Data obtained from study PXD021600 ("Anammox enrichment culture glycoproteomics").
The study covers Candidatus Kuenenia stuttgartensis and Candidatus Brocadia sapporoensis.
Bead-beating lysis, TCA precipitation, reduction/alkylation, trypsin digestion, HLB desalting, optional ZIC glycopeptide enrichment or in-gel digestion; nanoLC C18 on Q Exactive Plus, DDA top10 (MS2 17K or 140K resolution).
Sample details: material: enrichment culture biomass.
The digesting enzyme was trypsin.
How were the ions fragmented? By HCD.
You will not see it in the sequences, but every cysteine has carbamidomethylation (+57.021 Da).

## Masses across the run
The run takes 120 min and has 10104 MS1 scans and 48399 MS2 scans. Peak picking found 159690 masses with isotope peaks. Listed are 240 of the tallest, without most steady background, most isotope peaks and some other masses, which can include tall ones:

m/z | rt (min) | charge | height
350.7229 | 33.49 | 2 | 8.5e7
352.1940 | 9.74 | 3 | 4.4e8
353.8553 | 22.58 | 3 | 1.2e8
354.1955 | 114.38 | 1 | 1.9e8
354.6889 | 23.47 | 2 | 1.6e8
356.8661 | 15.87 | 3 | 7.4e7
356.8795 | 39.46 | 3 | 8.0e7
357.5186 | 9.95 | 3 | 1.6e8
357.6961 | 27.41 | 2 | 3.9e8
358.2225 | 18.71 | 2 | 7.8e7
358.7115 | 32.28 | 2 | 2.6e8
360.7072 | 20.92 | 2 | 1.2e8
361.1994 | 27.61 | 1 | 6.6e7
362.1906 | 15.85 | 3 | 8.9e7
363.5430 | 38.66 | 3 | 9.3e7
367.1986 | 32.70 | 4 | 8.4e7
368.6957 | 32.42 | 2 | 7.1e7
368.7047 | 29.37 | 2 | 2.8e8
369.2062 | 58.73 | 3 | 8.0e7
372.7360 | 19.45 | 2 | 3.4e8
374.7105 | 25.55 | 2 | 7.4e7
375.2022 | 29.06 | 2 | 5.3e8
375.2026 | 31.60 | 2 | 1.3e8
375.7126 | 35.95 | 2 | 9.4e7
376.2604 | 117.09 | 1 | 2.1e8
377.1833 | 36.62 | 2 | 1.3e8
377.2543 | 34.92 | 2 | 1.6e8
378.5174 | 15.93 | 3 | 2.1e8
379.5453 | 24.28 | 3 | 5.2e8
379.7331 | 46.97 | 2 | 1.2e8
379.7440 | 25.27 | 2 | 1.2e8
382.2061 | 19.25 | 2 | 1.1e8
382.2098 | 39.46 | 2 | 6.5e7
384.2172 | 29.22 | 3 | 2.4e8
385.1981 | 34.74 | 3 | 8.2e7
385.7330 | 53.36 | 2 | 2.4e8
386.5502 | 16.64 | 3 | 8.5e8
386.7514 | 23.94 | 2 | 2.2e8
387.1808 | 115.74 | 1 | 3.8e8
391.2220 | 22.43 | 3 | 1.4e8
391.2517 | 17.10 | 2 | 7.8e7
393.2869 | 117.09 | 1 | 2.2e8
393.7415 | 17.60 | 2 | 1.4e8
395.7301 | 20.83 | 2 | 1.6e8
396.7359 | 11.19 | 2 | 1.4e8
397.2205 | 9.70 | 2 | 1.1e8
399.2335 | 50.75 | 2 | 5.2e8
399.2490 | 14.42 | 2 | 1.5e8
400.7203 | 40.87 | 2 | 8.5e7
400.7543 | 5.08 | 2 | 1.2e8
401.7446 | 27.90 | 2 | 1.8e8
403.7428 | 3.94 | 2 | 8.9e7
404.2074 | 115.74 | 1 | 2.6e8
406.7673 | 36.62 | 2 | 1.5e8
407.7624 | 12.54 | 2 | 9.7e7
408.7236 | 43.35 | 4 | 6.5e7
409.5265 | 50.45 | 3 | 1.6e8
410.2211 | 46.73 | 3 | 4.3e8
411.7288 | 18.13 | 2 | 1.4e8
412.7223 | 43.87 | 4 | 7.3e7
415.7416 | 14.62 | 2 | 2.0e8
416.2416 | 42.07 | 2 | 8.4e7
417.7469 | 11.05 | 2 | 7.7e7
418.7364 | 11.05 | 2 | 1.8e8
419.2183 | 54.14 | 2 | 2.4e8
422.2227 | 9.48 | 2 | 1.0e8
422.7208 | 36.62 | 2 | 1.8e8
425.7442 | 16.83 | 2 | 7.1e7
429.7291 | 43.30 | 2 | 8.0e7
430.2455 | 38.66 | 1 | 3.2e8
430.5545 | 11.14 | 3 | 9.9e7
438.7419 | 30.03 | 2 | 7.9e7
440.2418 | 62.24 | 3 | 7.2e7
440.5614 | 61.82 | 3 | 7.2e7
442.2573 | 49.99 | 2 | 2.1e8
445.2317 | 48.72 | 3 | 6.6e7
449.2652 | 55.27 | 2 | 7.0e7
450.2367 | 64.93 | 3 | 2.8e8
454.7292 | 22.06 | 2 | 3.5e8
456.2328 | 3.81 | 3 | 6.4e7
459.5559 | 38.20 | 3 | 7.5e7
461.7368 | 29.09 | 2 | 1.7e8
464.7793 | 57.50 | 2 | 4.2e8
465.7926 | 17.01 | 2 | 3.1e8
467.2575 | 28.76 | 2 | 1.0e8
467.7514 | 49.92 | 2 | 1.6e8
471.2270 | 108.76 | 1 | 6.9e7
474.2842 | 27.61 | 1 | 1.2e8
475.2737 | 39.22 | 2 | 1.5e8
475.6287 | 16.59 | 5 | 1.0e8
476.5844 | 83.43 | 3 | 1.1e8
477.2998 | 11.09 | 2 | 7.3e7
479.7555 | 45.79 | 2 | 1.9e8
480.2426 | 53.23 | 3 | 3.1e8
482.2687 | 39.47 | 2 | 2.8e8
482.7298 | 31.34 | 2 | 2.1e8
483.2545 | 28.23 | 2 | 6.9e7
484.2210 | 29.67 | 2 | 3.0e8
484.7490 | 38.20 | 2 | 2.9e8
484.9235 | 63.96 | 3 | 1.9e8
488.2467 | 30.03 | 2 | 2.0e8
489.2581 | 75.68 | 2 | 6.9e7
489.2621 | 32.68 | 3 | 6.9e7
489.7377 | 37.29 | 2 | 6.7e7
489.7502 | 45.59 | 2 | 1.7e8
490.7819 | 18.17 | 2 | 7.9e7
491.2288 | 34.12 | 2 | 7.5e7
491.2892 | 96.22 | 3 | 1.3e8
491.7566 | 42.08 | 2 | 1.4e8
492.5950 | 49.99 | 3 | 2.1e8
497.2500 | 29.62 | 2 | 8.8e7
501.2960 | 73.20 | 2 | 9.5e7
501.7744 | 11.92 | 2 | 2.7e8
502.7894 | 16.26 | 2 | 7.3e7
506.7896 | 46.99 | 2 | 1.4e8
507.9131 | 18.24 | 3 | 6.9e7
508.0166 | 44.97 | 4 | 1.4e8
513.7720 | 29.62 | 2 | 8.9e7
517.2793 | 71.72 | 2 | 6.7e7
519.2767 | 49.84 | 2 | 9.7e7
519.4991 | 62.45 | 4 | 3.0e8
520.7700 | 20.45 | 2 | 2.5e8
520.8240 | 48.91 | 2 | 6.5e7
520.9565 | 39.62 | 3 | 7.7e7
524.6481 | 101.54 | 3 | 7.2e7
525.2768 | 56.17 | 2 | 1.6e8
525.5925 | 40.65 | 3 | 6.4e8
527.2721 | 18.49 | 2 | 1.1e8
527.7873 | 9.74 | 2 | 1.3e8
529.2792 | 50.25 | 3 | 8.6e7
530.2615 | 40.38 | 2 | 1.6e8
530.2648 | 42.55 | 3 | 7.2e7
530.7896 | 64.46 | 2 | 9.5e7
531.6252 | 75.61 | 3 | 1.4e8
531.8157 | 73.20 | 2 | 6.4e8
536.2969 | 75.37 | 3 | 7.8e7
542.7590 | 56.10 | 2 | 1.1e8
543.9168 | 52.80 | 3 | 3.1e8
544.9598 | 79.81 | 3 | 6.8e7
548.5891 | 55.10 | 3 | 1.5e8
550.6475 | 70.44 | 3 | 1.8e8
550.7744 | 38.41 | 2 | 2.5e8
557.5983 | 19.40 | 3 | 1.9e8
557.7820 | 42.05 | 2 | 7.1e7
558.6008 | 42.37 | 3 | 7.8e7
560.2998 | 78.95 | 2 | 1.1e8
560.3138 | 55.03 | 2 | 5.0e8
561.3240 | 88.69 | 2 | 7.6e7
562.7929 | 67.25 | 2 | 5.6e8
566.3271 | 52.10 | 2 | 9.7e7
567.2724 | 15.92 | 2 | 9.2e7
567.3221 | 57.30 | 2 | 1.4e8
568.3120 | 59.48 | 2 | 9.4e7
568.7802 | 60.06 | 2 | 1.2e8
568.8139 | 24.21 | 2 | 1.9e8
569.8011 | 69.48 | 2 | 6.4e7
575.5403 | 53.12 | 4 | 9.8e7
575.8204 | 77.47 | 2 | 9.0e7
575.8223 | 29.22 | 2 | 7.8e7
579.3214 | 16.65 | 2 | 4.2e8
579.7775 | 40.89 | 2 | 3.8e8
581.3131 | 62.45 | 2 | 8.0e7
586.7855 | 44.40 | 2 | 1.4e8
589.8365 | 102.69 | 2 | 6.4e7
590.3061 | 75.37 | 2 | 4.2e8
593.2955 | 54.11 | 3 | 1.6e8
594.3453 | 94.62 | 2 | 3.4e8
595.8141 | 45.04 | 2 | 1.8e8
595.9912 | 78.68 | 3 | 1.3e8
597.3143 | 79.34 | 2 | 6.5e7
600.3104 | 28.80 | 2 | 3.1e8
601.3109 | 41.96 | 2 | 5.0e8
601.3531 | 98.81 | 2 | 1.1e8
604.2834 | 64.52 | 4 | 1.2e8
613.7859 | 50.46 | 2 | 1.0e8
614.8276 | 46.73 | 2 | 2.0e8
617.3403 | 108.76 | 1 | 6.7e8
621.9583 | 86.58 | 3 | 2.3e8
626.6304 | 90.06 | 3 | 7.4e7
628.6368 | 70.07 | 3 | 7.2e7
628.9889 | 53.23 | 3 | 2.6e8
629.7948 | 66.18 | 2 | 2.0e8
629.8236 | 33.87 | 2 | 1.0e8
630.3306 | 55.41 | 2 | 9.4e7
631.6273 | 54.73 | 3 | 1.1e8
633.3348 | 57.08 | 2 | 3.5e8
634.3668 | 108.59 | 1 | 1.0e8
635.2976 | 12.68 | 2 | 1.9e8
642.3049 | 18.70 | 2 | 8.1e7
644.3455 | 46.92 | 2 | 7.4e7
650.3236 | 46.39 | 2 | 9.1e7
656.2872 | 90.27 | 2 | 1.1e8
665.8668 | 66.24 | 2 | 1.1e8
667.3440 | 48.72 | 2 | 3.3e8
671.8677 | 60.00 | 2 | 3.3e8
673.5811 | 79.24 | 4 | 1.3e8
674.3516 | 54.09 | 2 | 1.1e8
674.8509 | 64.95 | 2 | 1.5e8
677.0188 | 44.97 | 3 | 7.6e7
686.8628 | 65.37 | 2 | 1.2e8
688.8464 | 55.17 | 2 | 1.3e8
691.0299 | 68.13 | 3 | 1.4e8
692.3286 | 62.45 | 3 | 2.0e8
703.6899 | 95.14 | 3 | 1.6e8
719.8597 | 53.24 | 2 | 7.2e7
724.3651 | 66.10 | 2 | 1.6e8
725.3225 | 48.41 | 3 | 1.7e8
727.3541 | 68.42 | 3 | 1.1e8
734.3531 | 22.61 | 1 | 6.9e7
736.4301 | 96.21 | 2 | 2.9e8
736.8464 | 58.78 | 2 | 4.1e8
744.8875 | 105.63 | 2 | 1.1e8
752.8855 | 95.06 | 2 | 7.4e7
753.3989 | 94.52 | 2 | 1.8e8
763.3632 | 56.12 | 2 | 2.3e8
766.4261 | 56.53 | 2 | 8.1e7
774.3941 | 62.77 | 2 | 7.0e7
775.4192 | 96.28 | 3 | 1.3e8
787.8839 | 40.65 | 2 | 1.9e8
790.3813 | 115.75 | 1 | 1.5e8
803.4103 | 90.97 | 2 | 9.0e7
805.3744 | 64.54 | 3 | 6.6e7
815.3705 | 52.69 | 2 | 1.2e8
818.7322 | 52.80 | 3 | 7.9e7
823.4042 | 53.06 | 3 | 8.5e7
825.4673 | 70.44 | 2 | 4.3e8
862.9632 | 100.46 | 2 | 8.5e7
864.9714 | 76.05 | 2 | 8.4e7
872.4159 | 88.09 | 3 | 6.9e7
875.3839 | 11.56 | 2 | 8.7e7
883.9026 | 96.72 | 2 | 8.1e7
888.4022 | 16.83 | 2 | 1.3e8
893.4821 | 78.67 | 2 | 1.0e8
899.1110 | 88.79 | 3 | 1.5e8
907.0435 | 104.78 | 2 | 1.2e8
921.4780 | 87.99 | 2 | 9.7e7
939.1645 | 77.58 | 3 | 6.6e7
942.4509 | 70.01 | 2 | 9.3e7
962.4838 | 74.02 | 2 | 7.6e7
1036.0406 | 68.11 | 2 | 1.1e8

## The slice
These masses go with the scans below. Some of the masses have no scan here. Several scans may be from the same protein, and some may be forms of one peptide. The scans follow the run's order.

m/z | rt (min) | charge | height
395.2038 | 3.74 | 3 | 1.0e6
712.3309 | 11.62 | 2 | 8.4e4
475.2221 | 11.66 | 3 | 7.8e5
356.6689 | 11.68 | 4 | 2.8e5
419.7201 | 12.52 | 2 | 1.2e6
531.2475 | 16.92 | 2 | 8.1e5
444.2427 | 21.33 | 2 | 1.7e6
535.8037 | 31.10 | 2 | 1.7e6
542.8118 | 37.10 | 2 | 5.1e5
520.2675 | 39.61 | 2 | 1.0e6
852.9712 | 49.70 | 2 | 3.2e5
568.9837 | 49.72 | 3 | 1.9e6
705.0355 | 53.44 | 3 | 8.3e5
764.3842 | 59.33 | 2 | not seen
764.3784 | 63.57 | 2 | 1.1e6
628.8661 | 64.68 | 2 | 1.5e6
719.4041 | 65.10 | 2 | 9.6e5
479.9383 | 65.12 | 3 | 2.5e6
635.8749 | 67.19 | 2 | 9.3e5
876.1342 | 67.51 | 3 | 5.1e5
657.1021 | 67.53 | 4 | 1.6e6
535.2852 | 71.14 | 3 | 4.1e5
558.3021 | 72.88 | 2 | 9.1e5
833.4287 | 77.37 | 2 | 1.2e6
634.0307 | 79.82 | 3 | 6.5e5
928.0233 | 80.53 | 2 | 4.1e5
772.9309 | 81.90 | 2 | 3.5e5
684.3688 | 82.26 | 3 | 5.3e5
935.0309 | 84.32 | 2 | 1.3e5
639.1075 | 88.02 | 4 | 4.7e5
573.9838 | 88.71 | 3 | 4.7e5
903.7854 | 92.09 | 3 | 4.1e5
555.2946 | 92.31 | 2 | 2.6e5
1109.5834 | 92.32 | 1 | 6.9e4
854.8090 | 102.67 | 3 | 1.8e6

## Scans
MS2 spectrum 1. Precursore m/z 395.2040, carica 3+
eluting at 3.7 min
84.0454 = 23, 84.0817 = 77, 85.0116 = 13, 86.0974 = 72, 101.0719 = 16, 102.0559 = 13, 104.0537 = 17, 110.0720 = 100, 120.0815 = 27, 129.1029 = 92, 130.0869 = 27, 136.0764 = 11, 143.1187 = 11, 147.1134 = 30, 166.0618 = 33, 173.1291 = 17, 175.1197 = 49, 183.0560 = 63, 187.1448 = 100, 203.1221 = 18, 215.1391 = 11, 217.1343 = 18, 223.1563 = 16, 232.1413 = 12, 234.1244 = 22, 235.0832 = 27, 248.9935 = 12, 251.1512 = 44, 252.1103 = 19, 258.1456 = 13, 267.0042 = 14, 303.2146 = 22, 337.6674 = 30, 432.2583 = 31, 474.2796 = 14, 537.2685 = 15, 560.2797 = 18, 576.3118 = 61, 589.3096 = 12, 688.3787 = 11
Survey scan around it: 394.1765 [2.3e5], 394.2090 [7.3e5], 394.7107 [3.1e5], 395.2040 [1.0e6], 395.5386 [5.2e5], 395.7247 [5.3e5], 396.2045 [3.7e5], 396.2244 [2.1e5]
Assignments:
84.08,K-NH3 immonium
110.07,H immonium
120.08,F immonium
175.12,y1
235.08,b2-NH3
252.11,b2
303.21,y2
474.28,y4
589.31,y5
688.38,y6
Best candidate: NHPFVDGNKR
Match confidence: 0.99

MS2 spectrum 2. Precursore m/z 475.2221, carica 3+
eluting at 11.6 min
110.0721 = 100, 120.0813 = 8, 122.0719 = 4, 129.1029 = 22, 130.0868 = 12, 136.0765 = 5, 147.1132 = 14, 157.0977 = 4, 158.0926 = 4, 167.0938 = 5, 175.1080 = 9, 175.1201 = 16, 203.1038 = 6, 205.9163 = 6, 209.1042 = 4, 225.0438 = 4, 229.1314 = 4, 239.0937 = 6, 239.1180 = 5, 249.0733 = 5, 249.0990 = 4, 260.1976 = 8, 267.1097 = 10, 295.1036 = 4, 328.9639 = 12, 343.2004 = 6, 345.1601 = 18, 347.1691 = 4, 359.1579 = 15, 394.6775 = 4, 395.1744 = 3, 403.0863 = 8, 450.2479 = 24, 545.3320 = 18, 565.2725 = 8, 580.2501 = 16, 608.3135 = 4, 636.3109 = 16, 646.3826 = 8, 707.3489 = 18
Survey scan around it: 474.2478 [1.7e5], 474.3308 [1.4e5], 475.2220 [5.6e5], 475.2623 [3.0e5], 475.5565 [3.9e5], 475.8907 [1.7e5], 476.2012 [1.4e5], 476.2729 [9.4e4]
Assignments:
110.07,H immonium
120.08,F immonium
158.09,y1-NH3
175.12,y1
209.10,int HA
229.13,y2-NH3
239.12,a2
249.10,b2-H2O
267.11,b2
359.16,b7(2+)
394.68,b8(2+)
450.25,y4
565.27,y5
580.25,b6
636.31,y6
707.35,y7
Best candidate: HEQGAGHAADGFAR
Match confidence: 0.99

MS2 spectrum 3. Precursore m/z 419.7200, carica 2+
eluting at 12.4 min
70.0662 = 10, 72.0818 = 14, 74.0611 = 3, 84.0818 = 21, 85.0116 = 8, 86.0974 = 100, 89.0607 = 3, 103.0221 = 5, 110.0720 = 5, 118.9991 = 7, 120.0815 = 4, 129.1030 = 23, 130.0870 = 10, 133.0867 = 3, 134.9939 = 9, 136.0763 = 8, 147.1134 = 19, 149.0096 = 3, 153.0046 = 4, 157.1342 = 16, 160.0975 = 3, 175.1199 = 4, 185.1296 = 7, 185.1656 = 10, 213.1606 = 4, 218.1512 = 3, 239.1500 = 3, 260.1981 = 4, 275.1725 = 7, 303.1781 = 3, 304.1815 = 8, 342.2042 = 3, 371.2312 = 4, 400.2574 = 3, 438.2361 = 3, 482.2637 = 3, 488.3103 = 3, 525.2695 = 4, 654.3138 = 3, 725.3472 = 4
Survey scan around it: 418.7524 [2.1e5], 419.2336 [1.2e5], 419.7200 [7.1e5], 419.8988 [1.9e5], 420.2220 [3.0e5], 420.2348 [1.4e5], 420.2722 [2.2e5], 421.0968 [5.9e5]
Assignments:
84.08,K-NH3 immonium
86.10,L/I immonium
129.10,y1-H2O
130.09,y1-NH3
136.08,Y immonium
147.11,y1
157.13,a2
185.13,b2
218.15,y2
275.17,y3
438.24,y4
525.27,y5
654.31,y6
725.35,y7
Best candidate: LAESYGAK
Match confidence: 0.99

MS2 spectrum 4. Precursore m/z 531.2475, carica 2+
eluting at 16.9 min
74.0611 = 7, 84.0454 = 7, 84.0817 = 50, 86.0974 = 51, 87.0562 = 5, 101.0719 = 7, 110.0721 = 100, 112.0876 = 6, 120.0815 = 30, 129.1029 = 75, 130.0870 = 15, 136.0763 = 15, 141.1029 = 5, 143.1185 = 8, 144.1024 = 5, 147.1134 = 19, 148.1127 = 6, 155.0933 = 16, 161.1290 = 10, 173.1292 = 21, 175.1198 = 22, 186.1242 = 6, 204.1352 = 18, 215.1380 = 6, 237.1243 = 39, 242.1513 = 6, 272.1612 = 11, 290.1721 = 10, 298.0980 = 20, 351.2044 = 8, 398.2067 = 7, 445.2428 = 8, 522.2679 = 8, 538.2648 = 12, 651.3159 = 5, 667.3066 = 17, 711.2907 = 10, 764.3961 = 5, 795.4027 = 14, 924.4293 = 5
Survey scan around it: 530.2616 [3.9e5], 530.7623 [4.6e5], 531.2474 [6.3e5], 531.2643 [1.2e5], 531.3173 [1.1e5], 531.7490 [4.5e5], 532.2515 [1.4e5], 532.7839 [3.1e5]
Assignments:
84.05,E-H2O immonium
84.08,K-NH3 immonium
86.10,L/I immonium
87.06,N immonium
110.07,H immonium
120.08,F immonium
129.10,y1-H2O
130.09,y1-NH3
147.11,y1
186.12,y2-H2O
204.14,y2
298.10,b2
351.20,y3
522.27,y5
651.32,y6
711.29,b6
764.40,y7
924.43,y8
Best candidate: HCLEGNFGK
Match confidence: 0.99

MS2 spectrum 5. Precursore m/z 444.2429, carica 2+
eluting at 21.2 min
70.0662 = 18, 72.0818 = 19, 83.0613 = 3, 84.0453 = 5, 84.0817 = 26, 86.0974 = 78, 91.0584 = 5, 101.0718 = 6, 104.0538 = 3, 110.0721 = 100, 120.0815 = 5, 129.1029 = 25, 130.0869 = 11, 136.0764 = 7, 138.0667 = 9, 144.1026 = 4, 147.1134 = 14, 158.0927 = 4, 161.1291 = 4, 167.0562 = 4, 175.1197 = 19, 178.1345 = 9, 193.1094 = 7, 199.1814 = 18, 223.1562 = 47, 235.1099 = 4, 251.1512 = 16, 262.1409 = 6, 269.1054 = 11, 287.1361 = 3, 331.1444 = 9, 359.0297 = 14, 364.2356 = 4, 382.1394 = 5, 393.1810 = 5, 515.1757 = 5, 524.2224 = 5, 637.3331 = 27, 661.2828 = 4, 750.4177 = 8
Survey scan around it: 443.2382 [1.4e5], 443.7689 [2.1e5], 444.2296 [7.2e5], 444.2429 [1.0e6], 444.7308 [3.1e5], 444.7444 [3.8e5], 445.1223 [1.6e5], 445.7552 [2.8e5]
Assignments:
72.08,V immonium
84.05,E-H2O immonium
86.10,L/I immonium
110.07,H immonium
120.08,F immonium
158.09,y1-NH3
175.12,y1
223.16,a2
235.11,int SF
251.15,b2
287.14,y2-NH3
637.33,y5
750.42,y6
Best candidate: HISFVER
Match confidence: 0.95
Looks chimeric with: LIHMMDK, charge 2, m/z 444.23; its peaks: y1 147.11, y2 262.14, b3 364.24, y3 393.18, y4 524.22, y5 661.28

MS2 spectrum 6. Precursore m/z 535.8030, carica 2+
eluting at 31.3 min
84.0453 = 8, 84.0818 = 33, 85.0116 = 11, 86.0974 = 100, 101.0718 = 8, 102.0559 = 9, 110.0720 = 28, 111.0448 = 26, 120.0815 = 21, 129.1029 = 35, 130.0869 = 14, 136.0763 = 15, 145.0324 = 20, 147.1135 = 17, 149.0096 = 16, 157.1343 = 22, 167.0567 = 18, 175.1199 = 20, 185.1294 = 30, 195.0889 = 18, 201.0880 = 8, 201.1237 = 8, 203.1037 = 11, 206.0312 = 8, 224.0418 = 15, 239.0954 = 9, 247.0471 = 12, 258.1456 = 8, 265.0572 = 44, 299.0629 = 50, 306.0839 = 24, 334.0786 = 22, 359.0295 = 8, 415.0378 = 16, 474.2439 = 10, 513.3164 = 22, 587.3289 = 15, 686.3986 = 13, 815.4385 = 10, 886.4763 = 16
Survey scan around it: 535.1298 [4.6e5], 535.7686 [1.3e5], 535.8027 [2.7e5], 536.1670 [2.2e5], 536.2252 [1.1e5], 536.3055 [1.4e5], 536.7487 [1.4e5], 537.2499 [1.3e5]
Assignments:
84.05,E-H2O immonium
86.10,L/I immonium
102.06,E immonium
157.13,a2
175.12,y1
185.13,b2
474.24,y4
587.33,y5
686.40,y6
815.44,y7
886.48,y8
Best candidate: IAAEVINNAR
Match confidence: 0.99

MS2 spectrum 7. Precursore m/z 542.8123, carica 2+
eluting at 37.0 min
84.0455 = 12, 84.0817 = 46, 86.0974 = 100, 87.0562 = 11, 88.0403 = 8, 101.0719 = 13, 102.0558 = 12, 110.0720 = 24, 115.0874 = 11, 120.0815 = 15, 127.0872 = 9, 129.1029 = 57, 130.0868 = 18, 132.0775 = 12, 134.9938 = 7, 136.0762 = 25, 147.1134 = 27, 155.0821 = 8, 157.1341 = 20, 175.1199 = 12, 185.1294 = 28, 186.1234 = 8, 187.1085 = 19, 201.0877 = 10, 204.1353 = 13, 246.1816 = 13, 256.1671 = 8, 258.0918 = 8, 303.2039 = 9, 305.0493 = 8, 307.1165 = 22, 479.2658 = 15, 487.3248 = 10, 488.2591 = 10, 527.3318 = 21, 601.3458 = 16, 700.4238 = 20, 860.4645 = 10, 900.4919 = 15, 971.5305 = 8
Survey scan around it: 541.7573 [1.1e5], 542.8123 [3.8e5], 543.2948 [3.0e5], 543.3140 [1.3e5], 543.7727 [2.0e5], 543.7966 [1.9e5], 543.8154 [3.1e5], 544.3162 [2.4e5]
Assignments:
84.05,E-H2O immonium
86.10,L/I immonium
87.06,N immonium
102.06,E immonium
157.13,a2
185.13,b2
256.17,b3
488.26,y4
601.35,y5
900.49,y8
971.53,y9
Best candidate: IAAEVINNAR[Methyl]
Match confidence: 0.25
Runners-up: anything else, 0.75

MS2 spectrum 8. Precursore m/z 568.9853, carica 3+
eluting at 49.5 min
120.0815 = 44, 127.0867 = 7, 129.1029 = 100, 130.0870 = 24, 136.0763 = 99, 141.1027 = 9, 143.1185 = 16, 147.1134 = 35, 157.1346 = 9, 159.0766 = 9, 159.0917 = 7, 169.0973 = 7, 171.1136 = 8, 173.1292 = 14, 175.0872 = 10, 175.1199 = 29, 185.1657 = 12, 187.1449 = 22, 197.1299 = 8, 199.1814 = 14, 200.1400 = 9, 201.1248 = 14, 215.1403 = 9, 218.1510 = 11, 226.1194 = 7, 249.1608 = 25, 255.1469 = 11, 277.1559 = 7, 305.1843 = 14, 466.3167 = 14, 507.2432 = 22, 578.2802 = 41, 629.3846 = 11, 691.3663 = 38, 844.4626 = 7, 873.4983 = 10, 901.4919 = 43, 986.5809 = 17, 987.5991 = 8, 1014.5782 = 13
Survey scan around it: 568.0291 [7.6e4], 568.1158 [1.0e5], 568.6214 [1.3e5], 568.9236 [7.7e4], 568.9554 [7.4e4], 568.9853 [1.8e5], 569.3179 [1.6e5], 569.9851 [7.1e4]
Assignments:
129.10,y1-H2O
130.09,y1-NH3
136.08,Y immonium
143.12,int GI-CO
147.11,y1
159.08,int TG
171.11,int GI
197.13,int PV
200.14,y2-H2O
201.12,y2-NH3
218.15,y2
249.16,int LY-CO
277.16,int LY
305.18,y3
466.32,b4
507.24,y5
578.28,y6
629.38,b5
691.37,y7
873.50,a9
901.49,b9
986.58,a10
1014.58,b10
Best candidate: RPVLYTGGGIIASDSAK
Match confidence: 0.99

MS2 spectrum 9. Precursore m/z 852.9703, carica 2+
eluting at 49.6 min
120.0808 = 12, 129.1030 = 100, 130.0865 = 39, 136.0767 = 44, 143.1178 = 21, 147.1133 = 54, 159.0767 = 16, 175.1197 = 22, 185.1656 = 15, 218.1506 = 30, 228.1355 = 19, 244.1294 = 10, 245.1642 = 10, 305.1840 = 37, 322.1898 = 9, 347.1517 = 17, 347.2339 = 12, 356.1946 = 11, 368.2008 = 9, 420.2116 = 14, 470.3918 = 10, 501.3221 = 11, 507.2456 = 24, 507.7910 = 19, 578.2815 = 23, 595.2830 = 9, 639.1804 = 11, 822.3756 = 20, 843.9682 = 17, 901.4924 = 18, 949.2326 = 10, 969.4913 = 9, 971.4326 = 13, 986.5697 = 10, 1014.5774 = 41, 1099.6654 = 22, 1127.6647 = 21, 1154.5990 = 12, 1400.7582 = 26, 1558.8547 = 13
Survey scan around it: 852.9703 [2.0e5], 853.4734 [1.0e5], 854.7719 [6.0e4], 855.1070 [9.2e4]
Same neutral mass as scan 8, in a different charge state and at about the same time. Recurring here: scan 8's b9, b10, y1, y2, y3, y5 and y6.
Assignments:
129.10,y1-H2O
130.09,y1-NH3
136.08,Y immonium
147.11,y1
159.08,int TG
218.15,y2
228.14,int GGI
305.18,y3
420.21,y4
507.25,y5
507.79,b10(2+)
578.28,y6
843.97,prec-H2O(2+)
901.49,b9
1014.58,b10
1099.67,a11
1127.66,b11
1400.76,b14
Best candidate: RPVLYTGGGIIASDSAK
Match confidence: 0.99

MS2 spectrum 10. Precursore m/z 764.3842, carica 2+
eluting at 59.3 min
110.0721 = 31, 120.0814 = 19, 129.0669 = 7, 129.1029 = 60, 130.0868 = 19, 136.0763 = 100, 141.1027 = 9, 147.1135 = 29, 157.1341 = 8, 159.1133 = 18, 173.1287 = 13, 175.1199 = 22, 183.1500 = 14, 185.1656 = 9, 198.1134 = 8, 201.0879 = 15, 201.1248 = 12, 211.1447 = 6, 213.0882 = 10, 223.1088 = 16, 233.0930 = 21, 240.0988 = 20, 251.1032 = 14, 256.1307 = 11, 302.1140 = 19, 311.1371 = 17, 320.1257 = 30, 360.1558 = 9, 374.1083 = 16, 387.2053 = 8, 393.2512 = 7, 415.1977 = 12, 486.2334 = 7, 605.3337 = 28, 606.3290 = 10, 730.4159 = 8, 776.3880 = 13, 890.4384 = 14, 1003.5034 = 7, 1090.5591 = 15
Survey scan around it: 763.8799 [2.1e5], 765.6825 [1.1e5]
Assignments:
120.08,F immonium
129.10,y1-H2O
130.09,y1-NH3
136.08,Y immonium
147.11,y1
173.13,int SL-CO
201.12,int SL
213.09,int PD
223.11,a2
233.09,b2-H2O
251.10,b2
320.13,b3-H2O
360.16,int PDF
393.25,y3
605.33,y5
776.39,y7
890.44,y8
1090.56,y10
Best candidate: YSSVSLNGNPDFVK selected as M+1
Match confidence: 0.99

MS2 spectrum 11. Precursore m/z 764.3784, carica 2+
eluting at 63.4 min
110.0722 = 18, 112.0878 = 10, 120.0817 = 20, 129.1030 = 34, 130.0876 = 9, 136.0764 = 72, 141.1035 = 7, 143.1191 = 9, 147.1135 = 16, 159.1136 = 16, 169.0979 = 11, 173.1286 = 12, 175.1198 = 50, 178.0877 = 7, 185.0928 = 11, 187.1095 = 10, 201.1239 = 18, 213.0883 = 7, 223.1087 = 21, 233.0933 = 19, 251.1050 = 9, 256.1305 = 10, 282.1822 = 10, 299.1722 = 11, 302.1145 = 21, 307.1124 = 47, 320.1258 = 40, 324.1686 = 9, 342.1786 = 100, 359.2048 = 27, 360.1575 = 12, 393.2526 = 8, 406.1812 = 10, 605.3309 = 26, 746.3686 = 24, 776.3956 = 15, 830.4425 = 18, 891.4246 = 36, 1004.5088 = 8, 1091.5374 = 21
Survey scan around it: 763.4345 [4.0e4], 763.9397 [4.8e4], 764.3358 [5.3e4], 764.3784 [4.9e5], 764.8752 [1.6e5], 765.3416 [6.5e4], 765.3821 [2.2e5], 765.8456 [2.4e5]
Assignments:
120.08,F immonium
129.10,y1-H2O
130.09,y1-NH3
136.08,Y immonium
147.11,y1
223.11,a2
233.09,b2-H2O
251.11,b2
320.13,b3-H2O
360.16,int PDF
393.25,y3
605.33,y5
776.40,y7
891.42,y8
1004.51,y9
1091.54,y10
Best candidate: YSSVSLN[Deamidated]GNPDFVK
Match confidence: 0.99

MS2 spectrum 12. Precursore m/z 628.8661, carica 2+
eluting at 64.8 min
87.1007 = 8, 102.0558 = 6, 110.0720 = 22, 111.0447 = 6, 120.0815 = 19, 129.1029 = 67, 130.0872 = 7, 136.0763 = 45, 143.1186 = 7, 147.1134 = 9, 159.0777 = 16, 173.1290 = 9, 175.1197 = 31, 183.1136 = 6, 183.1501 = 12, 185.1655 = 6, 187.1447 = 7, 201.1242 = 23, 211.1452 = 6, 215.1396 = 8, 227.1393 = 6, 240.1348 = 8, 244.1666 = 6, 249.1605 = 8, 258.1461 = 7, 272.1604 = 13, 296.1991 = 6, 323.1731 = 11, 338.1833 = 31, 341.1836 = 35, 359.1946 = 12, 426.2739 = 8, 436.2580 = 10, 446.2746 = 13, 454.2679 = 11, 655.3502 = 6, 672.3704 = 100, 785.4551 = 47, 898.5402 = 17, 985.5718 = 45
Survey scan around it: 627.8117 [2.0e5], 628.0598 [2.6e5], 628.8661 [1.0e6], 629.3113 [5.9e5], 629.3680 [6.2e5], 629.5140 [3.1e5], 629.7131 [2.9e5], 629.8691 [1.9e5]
Assignments:
102.06,E immonium
159.08,b2
173.13,int IS-CO
175.12,y1
183.11,int IS-H2O
183.15,int LP-CO
201.12,int IS
211.15,int LP
240.13,int GIS-H2O
244.17,a3
258.15,int GIS
272.16,b3
341.18,b4-H2O
359.19,b4
446.27,y4
454.27,b5-H2O
655.35,y6-NH3
672.37,y6
785.46,y7
898.54,y8
985.57,y9
Best candidate: TGISILPETVAR
Match confidence: 0.99

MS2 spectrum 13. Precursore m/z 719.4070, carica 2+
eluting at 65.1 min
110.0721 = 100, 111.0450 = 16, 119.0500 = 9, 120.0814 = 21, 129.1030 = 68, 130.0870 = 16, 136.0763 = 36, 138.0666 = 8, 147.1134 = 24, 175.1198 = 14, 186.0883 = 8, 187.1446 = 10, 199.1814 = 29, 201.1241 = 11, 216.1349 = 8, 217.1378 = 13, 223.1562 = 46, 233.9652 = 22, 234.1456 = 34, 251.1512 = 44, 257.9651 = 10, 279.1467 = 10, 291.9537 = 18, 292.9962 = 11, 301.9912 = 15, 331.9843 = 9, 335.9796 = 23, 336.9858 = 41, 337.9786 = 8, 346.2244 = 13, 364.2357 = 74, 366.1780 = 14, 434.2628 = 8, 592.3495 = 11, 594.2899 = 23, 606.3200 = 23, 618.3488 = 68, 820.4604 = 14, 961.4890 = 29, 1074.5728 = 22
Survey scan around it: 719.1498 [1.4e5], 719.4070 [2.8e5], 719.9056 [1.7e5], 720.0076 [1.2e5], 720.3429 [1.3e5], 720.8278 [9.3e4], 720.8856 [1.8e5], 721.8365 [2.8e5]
Assignments:
110.07,H immonium
129.10,y1-H2O
130.09,y1-NH3
147.11,y1
199.18,a2
201.12,int SI
216.13,y2-H2O
223.16,int IH-CO
234.15,y2
251.15,int IH
346.22,b3-H2O
364.24,b3
366.18,int HID
434.26,y4
592.35,b5
606.32,y11(2+)
618.35,y6
820.46,b7
961.49,y9
1074.57,y10
Best candidate: IIHIDIDPSSISK
Match confidence: 0.99

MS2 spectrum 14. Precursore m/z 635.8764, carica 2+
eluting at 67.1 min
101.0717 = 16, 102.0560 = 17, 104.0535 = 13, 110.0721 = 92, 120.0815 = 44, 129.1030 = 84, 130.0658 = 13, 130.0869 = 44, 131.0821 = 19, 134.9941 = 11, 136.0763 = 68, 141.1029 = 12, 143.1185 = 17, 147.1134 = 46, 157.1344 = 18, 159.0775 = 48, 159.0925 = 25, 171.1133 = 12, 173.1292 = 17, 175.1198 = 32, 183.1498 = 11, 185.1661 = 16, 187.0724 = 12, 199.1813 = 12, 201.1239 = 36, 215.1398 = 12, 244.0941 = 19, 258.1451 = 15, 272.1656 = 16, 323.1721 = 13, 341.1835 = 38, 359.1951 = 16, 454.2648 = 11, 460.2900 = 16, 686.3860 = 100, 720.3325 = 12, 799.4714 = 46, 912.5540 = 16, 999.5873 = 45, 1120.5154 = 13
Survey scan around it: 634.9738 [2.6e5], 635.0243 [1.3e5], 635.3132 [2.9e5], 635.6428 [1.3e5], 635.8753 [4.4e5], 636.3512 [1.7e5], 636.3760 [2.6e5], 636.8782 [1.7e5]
Compared with scan 12, this peptide measures about 14.02 Da heavier. Recurring here: that scan's b2, b4 and y1. Shifted by that mass: that scan's y6 to 686.39, y7 to 799.47, y8 to 912.55, y9 to 999.59.
Assignments:
131.08,a2
159.08,b2
175.12,y1
258.15,int GIS
341.18,b4-H2O
359.20,b4
454.26,b5-H2O
686.39,y6
799.47,y7
912.55,y8
999.59,y9
Best candidate: TGISILPE[Methyl]TVAR
Match confidence: 0.60
Runners-up: TGISILPETVAR[Methyl], 0.05; anything else, 0.35
The fragments leave the site open.

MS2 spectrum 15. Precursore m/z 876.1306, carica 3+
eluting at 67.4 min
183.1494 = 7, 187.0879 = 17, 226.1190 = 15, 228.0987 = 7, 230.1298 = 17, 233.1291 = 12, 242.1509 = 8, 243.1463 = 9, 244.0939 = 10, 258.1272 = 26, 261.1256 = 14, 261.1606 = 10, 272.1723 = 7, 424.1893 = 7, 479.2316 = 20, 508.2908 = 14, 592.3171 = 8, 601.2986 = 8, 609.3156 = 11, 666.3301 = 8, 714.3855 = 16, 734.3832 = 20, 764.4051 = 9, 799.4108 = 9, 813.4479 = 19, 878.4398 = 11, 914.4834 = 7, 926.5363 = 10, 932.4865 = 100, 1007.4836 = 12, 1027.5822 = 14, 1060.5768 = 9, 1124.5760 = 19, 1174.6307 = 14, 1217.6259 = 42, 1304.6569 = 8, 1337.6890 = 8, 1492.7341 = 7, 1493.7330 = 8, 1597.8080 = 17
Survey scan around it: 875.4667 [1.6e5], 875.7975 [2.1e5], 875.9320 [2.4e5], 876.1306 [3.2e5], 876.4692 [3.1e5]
Assignments:
233.13,int PY-CO
242.15,int GAL
243.15,int NK
244.09,int GAD
261.13,int PY
424.19,int PYY
508.29,y4
601.30,b7
666.33,int PYYNK
714.39,b8
734.38,y6
799.41,y13(2+)
813.45,b9
914.48,y8-H2O
926.54,b10
932.49,y8
1027.58,b11
1060.58,y9
1174.63,y10
1337.69,y11
1597.81,y13
Best candidate: KTGADGALVITPYYNKPTPEGLYR selected as M+2
Match confidence: 0.90

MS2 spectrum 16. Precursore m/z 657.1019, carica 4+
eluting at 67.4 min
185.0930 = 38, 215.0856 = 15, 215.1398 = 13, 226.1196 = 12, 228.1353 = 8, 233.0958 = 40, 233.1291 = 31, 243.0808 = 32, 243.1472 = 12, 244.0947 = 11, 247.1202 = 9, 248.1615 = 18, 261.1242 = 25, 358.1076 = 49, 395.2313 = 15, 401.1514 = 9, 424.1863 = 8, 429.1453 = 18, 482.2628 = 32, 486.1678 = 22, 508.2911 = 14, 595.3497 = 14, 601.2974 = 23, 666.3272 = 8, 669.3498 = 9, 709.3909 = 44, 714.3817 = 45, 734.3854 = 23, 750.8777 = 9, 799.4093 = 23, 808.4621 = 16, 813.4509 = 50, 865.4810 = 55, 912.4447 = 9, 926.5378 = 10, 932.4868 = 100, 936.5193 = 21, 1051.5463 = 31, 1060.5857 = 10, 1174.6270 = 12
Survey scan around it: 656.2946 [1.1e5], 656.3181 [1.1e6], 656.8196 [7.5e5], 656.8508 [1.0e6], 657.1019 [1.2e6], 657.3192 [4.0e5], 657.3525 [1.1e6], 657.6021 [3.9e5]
Assignments:
244.09,int GAD
424.19,int PYY
508.29,y4
601.30,b7
666.33,int PYYNK
669.35,y11(2+)
714.38,b8
734.39,y6
750.88,y12(2+)
799.41,y13(2+)
813.45,b9
926.54,b10
932.49,y8
1060.59,y9
1174.63,y10
Best candidate: KTGADGALVITPYYNKPTPEGLYR selected as M+1
Match confidence: 0.99

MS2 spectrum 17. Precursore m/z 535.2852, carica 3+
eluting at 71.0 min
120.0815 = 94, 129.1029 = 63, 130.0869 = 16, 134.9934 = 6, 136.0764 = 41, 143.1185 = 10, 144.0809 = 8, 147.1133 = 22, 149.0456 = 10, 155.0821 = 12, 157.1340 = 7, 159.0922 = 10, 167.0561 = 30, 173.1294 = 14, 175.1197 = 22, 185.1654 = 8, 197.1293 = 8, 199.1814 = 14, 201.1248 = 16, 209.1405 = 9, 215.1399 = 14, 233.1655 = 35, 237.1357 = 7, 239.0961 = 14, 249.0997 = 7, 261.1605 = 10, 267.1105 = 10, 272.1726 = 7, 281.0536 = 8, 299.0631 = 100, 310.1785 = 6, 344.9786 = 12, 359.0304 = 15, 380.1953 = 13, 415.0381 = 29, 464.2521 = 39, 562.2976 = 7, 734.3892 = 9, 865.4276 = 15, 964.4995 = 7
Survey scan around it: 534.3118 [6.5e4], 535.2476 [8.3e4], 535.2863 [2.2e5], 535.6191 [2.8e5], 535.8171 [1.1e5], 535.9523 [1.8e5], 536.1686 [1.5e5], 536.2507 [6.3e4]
Assignments:
120.08,F immonium
129.10,y1-H2O
130.09,y1-NH3
136.08,Y immonium
147.11,y1
233.17,a2
261.16,b2
310.18,y2
380.20,int LEH
464.25,y4
734.39,y7
865.43,y8
964.50,y9
Best candidate: LFLEHVMAQAPGYK
Match confidence: 0.99

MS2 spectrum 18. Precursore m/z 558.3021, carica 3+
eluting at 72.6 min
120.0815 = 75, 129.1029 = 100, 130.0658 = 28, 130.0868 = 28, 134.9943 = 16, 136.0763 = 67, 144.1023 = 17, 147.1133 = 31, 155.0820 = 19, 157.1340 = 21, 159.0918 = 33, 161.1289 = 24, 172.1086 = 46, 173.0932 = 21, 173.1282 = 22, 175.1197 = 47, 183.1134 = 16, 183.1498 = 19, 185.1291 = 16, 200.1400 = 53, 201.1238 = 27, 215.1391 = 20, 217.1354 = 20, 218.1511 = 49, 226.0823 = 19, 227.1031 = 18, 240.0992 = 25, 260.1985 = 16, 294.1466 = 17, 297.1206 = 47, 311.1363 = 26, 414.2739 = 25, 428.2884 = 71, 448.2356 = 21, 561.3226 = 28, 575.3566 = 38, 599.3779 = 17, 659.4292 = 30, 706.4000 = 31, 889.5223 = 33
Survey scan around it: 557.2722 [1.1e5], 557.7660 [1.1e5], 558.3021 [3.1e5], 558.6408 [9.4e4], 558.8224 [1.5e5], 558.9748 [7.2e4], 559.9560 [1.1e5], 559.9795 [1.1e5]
Assignments: nothing assigned
Best candidate: none found

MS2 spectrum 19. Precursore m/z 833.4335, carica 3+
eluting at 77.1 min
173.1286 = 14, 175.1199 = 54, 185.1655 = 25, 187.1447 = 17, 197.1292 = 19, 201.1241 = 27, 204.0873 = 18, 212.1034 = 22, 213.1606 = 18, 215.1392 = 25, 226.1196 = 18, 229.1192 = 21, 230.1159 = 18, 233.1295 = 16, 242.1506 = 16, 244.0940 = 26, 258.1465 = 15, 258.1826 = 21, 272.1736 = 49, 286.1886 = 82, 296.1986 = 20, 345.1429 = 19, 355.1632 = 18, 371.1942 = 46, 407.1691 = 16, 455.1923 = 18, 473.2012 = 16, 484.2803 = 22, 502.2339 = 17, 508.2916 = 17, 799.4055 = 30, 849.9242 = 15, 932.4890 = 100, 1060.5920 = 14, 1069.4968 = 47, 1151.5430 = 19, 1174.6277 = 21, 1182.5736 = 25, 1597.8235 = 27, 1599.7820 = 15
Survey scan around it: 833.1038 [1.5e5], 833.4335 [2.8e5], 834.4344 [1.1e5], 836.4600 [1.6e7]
Assignments:
175.12,y1
212.10,b3-H2O
230.12,b3
242.15,int GAL
244.09,int GAD
345.14,b4
455.19,b6-H2O
473.20,b6
508.29,y4
799.41,y13(2+)
849.92,y14(2+)
932.49,y8
1060.59,y9
1174.63,y10
1597.82,y13
Best candidate: TGADGALVITPYYNKPTPEGLYR selected as M+2
Match confidence: 0.90

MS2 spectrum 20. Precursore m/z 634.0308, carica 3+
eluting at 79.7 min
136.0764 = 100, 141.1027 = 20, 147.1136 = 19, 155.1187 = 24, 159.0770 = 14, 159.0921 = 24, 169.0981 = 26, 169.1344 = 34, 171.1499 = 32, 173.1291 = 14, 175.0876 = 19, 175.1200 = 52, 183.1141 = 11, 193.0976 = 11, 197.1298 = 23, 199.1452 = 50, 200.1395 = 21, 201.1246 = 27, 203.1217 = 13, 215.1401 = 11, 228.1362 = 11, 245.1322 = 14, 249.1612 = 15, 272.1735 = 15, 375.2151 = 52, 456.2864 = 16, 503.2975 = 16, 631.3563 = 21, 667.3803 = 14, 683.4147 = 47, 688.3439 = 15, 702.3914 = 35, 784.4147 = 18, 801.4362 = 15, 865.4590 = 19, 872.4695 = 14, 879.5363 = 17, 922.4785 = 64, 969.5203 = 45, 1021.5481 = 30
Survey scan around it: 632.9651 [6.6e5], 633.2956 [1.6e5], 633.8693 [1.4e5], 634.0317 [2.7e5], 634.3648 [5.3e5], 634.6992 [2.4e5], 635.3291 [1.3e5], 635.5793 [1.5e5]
Assignments:
136.08,Y immonium
169.13,int PV-CO
171.15,int VV-CO
175.12,y1
197.13,int PV
199.15,int VV
200.14,a2
215.14,int TL
228.14,b2
456.29,int IKVD
503.30,y4
631.36,y5
683.41,b6
702.39,y6
865.46,y7
879.54,b8
922.48,y8
1021.55,y9
Best candidate: NIKVDIPVVGYAQNTLR
Match confidence: 0.99

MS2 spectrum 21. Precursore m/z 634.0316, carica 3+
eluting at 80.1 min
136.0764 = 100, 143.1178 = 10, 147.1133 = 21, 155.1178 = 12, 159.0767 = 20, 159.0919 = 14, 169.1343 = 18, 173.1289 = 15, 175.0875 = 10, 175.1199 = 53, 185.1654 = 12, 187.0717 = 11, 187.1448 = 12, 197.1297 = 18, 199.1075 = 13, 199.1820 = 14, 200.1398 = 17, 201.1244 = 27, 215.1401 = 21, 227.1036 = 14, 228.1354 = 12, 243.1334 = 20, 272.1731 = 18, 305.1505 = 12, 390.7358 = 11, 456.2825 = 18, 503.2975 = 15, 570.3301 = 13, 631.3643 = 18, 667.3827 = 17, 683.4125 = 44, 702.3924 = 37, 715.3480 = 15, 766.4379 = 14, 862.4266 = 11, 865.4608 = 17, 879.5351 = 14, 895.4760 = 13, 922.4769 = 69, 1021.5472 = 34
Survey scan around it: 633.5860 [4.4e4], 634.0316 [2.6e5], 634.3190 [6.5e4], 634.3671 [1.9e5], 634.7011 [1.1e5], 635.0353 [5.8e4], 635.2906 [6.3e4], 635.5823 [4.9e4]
The same precursor as scan 20 and at about the same time. Shared peaks include that scan's b6, b8, y1, y4, y6, y7, y8 and y9.
Assignments:
136.08,Y immonium
169.13,int PV-CO
175.12,y1
187.14,int TL-CO
197.13,int PV
200.14,a2
215.14,int TL
228.14,b2
390.74,b7(2+)
456.28,int IKVD
503.30,y4
570.33,b5
683.41,b6
702.39,y6
865.46,y7
879.54,b8
922.48,y8
1021.55,y9
Best candidate: NIKVDIPVVGYAQNTLR
Match confidence: 0.99

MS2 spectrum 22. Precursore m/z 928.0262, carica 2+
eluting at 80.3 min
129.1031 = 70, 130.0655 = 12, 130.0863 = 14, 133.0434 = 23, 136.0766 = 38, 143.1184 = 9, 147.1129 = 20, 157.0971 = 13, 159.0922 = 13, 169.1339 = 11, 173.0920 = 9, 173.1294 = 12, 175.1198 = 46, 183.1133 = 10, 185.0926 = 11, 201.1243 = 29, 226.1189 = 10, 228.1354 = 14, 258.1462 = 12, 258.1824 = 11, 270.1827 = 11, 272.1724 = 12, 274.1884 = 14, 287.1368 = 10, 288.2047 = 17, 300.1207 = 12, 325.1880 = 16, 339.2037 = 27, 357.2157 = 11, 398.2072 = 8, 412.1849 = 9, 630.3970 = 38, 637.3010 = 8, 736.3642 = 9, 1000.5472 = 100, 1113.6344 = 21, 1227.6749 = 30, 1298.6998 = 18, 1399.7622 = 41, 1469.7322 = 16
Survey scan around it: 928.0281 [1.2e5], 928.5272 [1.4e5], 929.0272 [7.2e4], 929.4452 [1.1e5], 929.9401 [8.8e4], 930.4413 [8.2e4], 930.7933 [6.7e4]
Assignments:
129.10,a2
157.10,b2
173.09,int TA
173.13,int IS-CO
175.12,y1
183.11,int IS-H2O
185.09,int PS
201.12,int IS
228.14,int NI
270.18,b3
274.19,y2
287.14,int TAN
300.12,int PSD
339.20,b4-H2O
357.22,b4
630.40,y6
1000.55,y10
1113.63,y11
1227.67,y12
1399.76,y14
Best candidate: GVISVTANIAPSDTAALVR
Match confidence: 0.99

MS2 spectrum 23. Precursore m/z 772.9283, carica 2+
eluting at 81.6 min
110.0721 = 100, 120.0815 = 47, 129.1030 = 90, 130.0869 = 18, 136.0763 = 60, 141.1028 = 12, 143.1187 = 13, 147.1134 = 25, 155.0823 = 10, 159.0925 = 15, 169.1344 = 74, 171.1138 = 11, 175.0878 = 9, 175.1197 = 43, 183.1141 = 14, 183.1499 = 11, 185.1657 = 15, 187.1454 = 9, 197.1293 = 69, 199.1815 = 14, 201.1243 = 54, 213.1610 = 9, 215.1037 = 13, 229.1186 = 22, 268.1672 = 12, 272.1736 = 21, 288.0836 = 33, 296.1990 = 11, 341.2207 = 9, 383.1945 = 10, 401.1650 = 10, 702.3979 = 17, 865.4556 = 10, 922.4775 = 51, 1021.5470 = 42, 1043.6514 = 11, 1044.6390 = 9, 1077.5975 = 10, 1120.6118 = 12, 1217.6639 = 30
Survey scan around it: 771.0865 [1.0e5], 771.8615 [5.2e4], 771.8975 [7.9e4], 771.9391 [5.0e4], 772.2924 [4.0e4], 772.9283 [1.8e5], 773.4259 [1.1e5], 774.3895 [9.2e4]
Relative to scan 20, the neutral mass is about 355.23 Da lighter. Recurring here: that scan's y1, y6, y7, y8 and y9.
Assignments:
136.08,Y immonium
175.12,y1
215.10,b2
296.20,int PVV
702.40,y6
865.46,y7
922.48,y8
1021.55,y9
1120.61,y10
1217.66,y11
Best candidate: VDIPVVGYAQNTLR
Match confidence: 0.99

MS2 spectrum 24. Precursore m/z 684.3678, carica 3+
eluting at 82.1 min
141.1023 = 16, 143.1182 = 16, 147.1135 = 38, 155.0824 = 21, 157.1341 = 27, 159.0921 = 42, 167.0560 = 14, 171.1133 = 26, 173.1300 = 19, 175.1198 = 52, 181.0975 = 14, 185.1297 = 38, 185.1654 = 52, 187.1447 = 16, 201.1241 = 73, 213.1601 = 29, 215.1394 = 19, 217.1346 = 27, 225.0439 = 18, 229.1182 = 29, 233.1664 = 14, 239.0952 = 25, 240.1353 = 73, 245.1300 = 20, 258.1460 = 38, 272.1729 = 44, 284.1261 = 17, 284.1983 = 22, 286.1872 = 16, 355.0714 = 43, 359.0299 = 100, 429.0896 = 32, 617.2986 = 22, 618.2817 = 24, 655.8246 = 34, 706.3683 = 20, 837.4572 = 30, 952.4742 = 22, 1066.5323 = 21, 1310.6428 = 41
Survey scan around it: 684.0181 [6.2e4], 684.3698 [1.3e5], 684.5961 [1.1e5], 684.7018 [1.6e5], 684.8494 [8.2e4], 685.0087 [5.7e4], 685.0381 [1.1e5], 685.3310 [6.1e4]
Assignments:
147.11,y1
240.14,b3-H2O
258.15,b3
284.20,int LVA
655.82,y11(2+)
837.46,y7
952.47,y8
1310.64,y11
Best candidate: GSLVALVTPFNN[Deamidated]GQVDYKK
Match confidence: 0.90

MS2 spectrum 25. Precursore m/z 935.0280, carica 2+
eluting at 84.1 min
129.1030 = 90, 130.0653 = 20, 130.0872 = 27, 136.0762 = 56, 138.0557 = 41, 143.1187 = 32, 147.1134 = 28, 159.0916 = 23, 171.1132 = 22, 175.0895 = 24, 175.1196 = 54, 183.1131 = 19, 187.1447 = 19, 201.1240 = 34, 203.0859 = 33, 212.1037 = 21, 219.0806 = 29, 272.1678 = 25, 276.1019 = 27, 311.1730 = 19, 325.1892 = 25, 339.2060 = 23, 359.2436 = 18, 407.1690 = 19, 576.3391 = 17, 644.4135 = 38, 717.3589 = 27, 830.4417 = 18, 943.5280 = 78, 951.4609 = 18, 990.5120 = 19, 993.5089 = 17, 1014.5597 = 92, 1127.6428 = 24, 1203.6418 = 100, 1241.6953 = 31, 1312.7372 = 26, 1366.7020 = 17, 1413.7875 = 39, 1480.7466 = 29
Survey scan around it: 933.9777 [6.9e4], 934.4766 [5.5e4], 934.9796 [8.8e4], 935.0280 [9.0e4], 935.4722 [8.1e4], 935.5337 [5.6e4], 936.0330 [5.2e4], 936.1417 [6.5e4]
Assignments: nothing assigned
Best candidate: unidentified

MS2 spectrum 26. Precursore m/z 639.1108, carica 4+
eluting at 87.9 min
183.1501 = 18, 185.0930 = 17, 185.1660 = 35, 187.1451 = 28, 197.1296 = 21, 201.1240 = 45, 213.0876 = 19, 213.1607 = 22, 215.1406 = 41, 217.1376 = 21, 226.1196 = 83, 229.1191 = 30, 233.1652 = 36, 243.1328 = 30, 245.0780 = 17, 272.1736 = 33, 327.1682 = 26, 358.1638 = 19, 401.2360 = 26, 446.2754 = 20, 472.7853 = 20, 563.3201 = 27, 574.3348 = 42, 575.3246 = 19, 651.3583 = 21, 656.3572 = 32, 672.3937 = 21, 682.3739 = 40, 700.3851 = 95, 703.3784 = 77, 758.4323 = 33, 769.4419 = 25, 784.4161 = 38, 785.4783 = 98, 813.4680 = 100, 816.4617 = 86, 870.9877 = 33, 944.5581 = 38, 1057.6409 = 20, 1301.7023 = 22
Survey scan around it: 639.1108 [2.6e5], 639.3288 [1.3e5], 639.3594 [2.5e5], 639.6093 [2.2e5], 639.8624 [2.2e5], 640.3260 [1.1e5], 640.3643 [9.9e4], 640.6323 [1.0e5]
Assignments:
187.15,int TI-CO
197.13,int TI-H2O
201.12,b3(2+)
215.14,int TI
217.14,a2
226.12,int PQ
229.12,int LD
245.08,int DE
327.17,int PQT
358.16,int LDE
401.24,b3
446.28,y4
472.79,y8(2+)
574.33,y5
651.36,y11(2+)
672.39,a6
682.37,b6-H2O
700.39,b6
703.38,y6
758.43,y13(2+)
785.48,a7
813.47,b7
816.46,y7
870.99,y15(2+)
944.56,y8
1057.64,y9
1301.70,y11
Best candidate: MIRPTTIPQTLDELKIEQALSR
Match confidence: 0.99

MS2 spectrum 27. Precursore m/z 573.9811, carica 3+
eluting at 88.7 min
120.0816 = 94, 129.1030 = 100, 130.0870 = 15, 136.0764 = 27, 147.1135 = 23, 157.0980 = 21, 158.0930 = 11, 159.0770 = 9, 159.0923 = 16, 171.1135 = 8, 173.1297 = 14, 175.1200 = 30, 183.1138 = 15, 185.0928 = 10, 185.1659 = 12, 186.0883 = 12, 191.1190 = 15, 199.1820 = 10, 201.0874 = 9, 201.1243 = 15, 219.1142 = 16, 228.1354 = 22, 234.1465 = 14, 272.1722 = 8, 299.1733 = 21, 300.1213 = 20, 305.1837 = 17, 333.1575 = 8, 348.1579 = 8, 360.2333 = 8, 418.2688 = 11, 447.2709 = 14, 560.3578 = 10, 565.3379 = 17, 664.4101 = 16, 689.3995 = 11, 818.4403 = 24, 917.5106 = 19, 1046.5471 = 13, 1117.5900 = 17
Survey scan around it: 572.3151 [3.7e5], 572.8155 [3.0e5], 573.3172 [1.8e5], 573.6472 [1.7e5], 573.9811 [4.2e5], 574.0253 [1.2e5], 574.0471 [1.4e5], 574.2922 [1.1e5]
Assignments:
120.08,F immonium
129.10,a2
130.09,y1-NH3
147.11,y1
157.10,b2
158.09,int NA-CO
173.13,int LS-CO
183.11,int LS-H2O
186.09,int NA
191.12,int AF-CO
201.09,int AE
201.12,int LS
219.11,int AF
228.14,int LN
299.17,int LNA
333.16,int NAF
348.16,int FAE
360.23,y3
447.27,y4
560.36,y5
689.40,y6
818.44,y7
917.51,y8
1046.55,y9
1117.59,y10
Best candidate: GVLNAFAEVEELSGRK selected as M+1
Match confidence: 0.98

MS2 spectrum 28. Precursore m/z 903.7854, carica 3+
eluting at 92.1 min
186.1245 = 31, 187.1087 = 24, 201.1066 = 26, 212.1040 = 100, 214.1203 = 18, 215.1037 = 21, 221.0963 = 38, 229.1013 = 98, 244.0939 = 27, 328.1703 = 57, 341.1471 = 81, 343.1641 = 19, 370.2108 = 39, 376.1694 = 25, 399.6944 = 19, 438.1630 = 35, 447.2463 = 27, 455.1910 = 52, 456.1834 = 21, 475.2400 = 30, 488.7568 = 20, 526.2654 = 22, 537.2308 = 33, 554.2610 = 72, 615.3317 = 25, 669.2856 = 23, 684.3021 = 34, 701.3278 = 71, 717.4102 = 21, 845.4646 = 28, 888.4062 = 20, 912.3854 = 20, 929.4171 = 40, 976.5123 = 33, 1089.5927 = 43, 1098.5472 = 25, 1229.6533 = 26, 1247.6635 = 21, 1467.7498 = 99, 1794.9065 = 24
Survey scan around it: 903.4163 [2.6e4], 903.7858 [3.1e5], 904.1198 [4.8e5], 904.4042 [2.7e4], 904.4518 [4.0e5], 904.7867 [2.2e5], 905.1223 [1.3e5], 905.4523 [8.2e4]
Assignments:
187.11,a2
215.10,b2
221.10,y2
328.17,int PMV
341.15,int PNE
343.16,int ENV
370.21,int PSGK
376.17,int FPM
455.19,int PNEN
475.24,int VFPM
537.23,b5-H2O
554.26,int PNENV
669.29,b6
701.33,int PNENVF
888.41,y8
1098.55,y10
1467.75,y14
1794.91,y17
Best candidate: VDPNENVFPMVPSGKPIHQMIGTMA
Match confidence: 0.90

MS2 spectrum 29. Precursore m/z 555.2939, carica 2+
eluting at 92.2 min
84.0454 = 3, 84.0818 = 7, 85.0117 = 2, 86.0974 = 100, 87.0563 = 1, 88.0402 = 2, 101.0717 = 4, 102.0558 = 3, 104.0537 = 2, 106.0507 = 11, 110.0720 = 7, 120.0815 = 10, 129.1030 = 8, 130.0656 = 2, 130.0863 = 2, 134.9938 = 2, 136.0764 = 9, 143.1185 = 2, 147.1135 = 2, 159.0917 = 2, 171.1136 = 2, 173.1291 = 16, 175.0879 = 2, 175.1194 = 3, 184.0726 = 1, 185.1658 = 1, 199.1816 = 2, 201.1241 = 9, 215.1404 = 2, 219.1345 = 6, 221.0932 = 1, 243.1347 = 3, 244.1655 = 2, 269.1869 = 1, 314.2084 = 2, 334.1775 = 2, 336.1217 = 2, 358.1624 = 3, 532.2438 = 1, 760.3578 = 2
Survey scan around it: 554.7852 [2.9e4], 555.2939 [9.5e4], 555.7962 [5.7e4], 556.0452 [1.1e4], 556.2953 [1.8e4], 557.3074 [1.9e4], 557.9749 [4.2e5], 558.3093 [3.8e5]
Assignments:
84.05,E-H2O immonium
86.10,L/I immonium
88.04,y1-H2O
102.06,E immonium
106.05,y1
136.08,Y immonium
143.12,int GL-CO
171.11,int GL
173.13,a2
201.12,b2
215.14,int LE-CO
219.13,y2
221.09,int YG
243.13,int LE
314.21,b3
334.18,int YGL
336.12,int DYG
358.16,int LED
760.36,b7-H2O
Best candidate: TVLEDYGLLS
Match confidence: 0.90

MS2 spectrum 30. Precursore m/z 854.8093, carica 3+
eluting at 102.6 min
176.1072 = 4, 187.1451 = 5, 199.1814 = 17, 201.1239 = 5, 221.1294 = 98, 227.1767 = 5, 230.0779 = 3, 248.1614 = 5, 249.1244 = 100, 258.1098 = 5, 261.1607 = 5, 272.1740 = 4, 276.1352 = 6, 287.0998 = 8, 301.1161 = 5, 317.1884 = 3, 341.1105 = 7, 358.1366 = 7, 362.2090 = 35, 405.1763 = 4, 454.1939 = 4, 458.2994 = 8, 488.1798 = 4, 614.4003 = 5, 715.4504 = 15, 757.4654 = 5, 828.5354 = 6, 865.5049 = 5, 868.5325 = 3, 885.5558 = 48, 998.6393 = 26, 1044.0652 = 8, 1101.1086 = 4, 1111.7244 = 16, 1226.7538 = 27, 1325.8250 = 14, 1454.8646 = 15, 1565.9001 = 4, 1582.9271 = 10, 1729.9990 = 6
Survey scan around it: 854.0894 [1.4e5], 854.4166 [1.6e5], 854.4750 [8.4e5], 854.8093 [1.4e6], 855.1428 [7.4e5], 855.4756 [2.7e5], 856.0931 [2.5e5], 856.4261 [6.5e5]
Assignments:
199.18,int LI-CO
221.13,a2
227.18,int LI
230.08,int ND
248.16,y2
249.12,b2
258.11,int QE
261.16,int FL
276.14,int FQ
287.10,int GND
301.12,int NDA
358.14,int GNDA
362.21,b3
405.18,int FQE
458.30,y4
614.40,y5
715.45,y6
828.54,y7
865.50,y15(2+)
868.53,y8-NH3
885.56,y8
998.64,y9
1044.07,y19(2+)
1111.72,y10
1226.75,y11
1325.83,y12
1454.86,y13
1565.90,y14-NH3
1582.93,y14
1730.00,y15
Best candidate: TFLIGNDAFQEVDIIGITRPITK selected as M+1
Match confidence: 0.99

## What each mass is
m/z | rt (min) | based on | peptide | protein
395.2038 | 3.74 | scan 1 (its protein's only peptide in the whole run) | NHPFVDGNKR | Fido domain-containing protein (A0A6G7GTS2) (rests on one peptide)
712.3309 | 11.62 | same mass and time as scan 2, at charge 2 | HEQGAGHAADGFAR | ilvB
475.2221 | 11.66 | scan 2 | HEQGAGHAADGFAR | ilvB
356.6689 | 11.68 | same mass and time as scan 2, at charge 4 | HEQGAGHAADGFAR | ilvB
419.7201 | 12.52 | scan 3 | LAESYGAK | ilvB
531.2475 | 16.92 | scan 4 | HCLEGNFGK | dapA
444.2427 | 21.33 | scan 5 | HISFVER | ilvB
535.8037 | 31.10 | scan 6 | IAAEVINNAR | ilvB
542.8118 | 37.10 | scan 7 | IAAEVINNAR[Methyl] (only a guess) | ilvB, if the peptide is right
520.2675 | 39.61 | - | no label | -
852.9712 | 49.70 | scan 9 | RPVLYTGGGIIASDSAK | ilvB
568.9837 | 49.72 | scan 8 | RPVLYTGGGIIASDSAK | ilvB
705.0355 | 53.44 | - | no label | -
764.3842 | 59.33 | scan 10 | YSSVSLNGNPDFVK selected as M+1 | ilvB
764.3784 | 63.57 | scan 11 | YSSVSLN[Deamidated]GNPDFVK | ilvB
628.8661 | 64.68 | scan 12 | TGISILPETVAR | dapA
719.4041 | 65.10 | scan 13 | IIHIDIDPSSISK | ilvB
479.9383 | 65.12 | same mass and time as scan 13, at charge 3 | IIHIDIDPSSISK | ilvB
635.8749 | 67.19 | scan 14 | TGISILPE[Methyl]TVAR (uncertain) | dapA, if the peptide is right
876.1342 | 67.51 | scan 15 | KTGADGALVITPYYNKPTPEGLYR selected as M+2 | dapA
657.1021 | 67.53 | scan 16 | KTGADGALVITPYYNKPTPEGLYR selected as M+1 | dapA
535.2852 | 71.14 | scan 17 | LFLEHVMAQAPGYK | Methylaspartate mutase (Q1Q1L2)
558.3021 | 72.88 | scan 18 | no label | -
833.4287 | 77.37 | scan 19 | TGADGALVITPYYNKPTPEGLYR selected as M+2 | dapA
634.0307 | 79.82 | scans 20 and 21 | NIKVDIPVVGYAQNTLR | ilvB
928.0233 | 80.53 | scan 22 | GVISVTANIAPSDTAALVR | dapA
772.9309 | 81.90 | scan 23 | VDIPVVGYAQNTLR | ilvB
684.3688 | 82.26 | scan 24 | GSLVALVTPFNN[Deamidated]GQVDYKK | dapA
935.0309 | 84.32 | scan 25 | no label | -
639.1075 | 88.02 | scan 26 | MIRPTTIPQTLDELKIEQALSR | Methylaspartate mutase (Q1Q1L2)
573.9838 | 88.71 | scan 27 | GVLNAFAEVEELSGRK selected as M+1 | Methylaspartate mutase (Q1Q1L2)
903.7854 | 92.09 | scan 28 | VDPNENVFPMVPSGKPIHQMIGTMA | ilvB
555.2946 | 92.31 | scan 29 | TVLEDYGLLS | dapA
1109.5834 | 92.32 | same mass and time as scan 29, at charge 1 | TVLEDYGLLS | dapA
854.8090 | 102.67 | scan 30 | TFLIGNDAFQEVDIIGITRPITK selected as M+1 | ilvB

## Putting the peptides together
- Scans 2, 3, 5, 6, 8, 9, 10, 11, 13, 20, 21, 23, 28 and 30: 11 peptides of Acetolactate synthase (ilvB, Q1PZC9, Kuenenia stuttgartiensis). These scans cover residues 56-69, 111-133, 202-228, 304-333, 338-344, 490-511 and 541-565 of its 565 residues. Scan 7 may belong here too.
- Scans 4, 12, 15, 16, 19, 22, 24 and 29: 7 peptides of 4-hydroxy-tetrahydrodipicolinate synthase (dapA, Q1PYF4, Kuenenia stuttgartiensis). These scans cover residues 4-22, 93-116, 138-149, 198-225 and 280-289 of its 289 residues. Scan 14 may belong here too.
- Scans 17, 26 and 27: 3 peptides of Methylaspartate mutase (KsCSTR_15410, Q1Q1L2, Kuenenia stuttgartiensis). These scans cover residues 55-70, 239-252 and 351-372 of its 602 residues.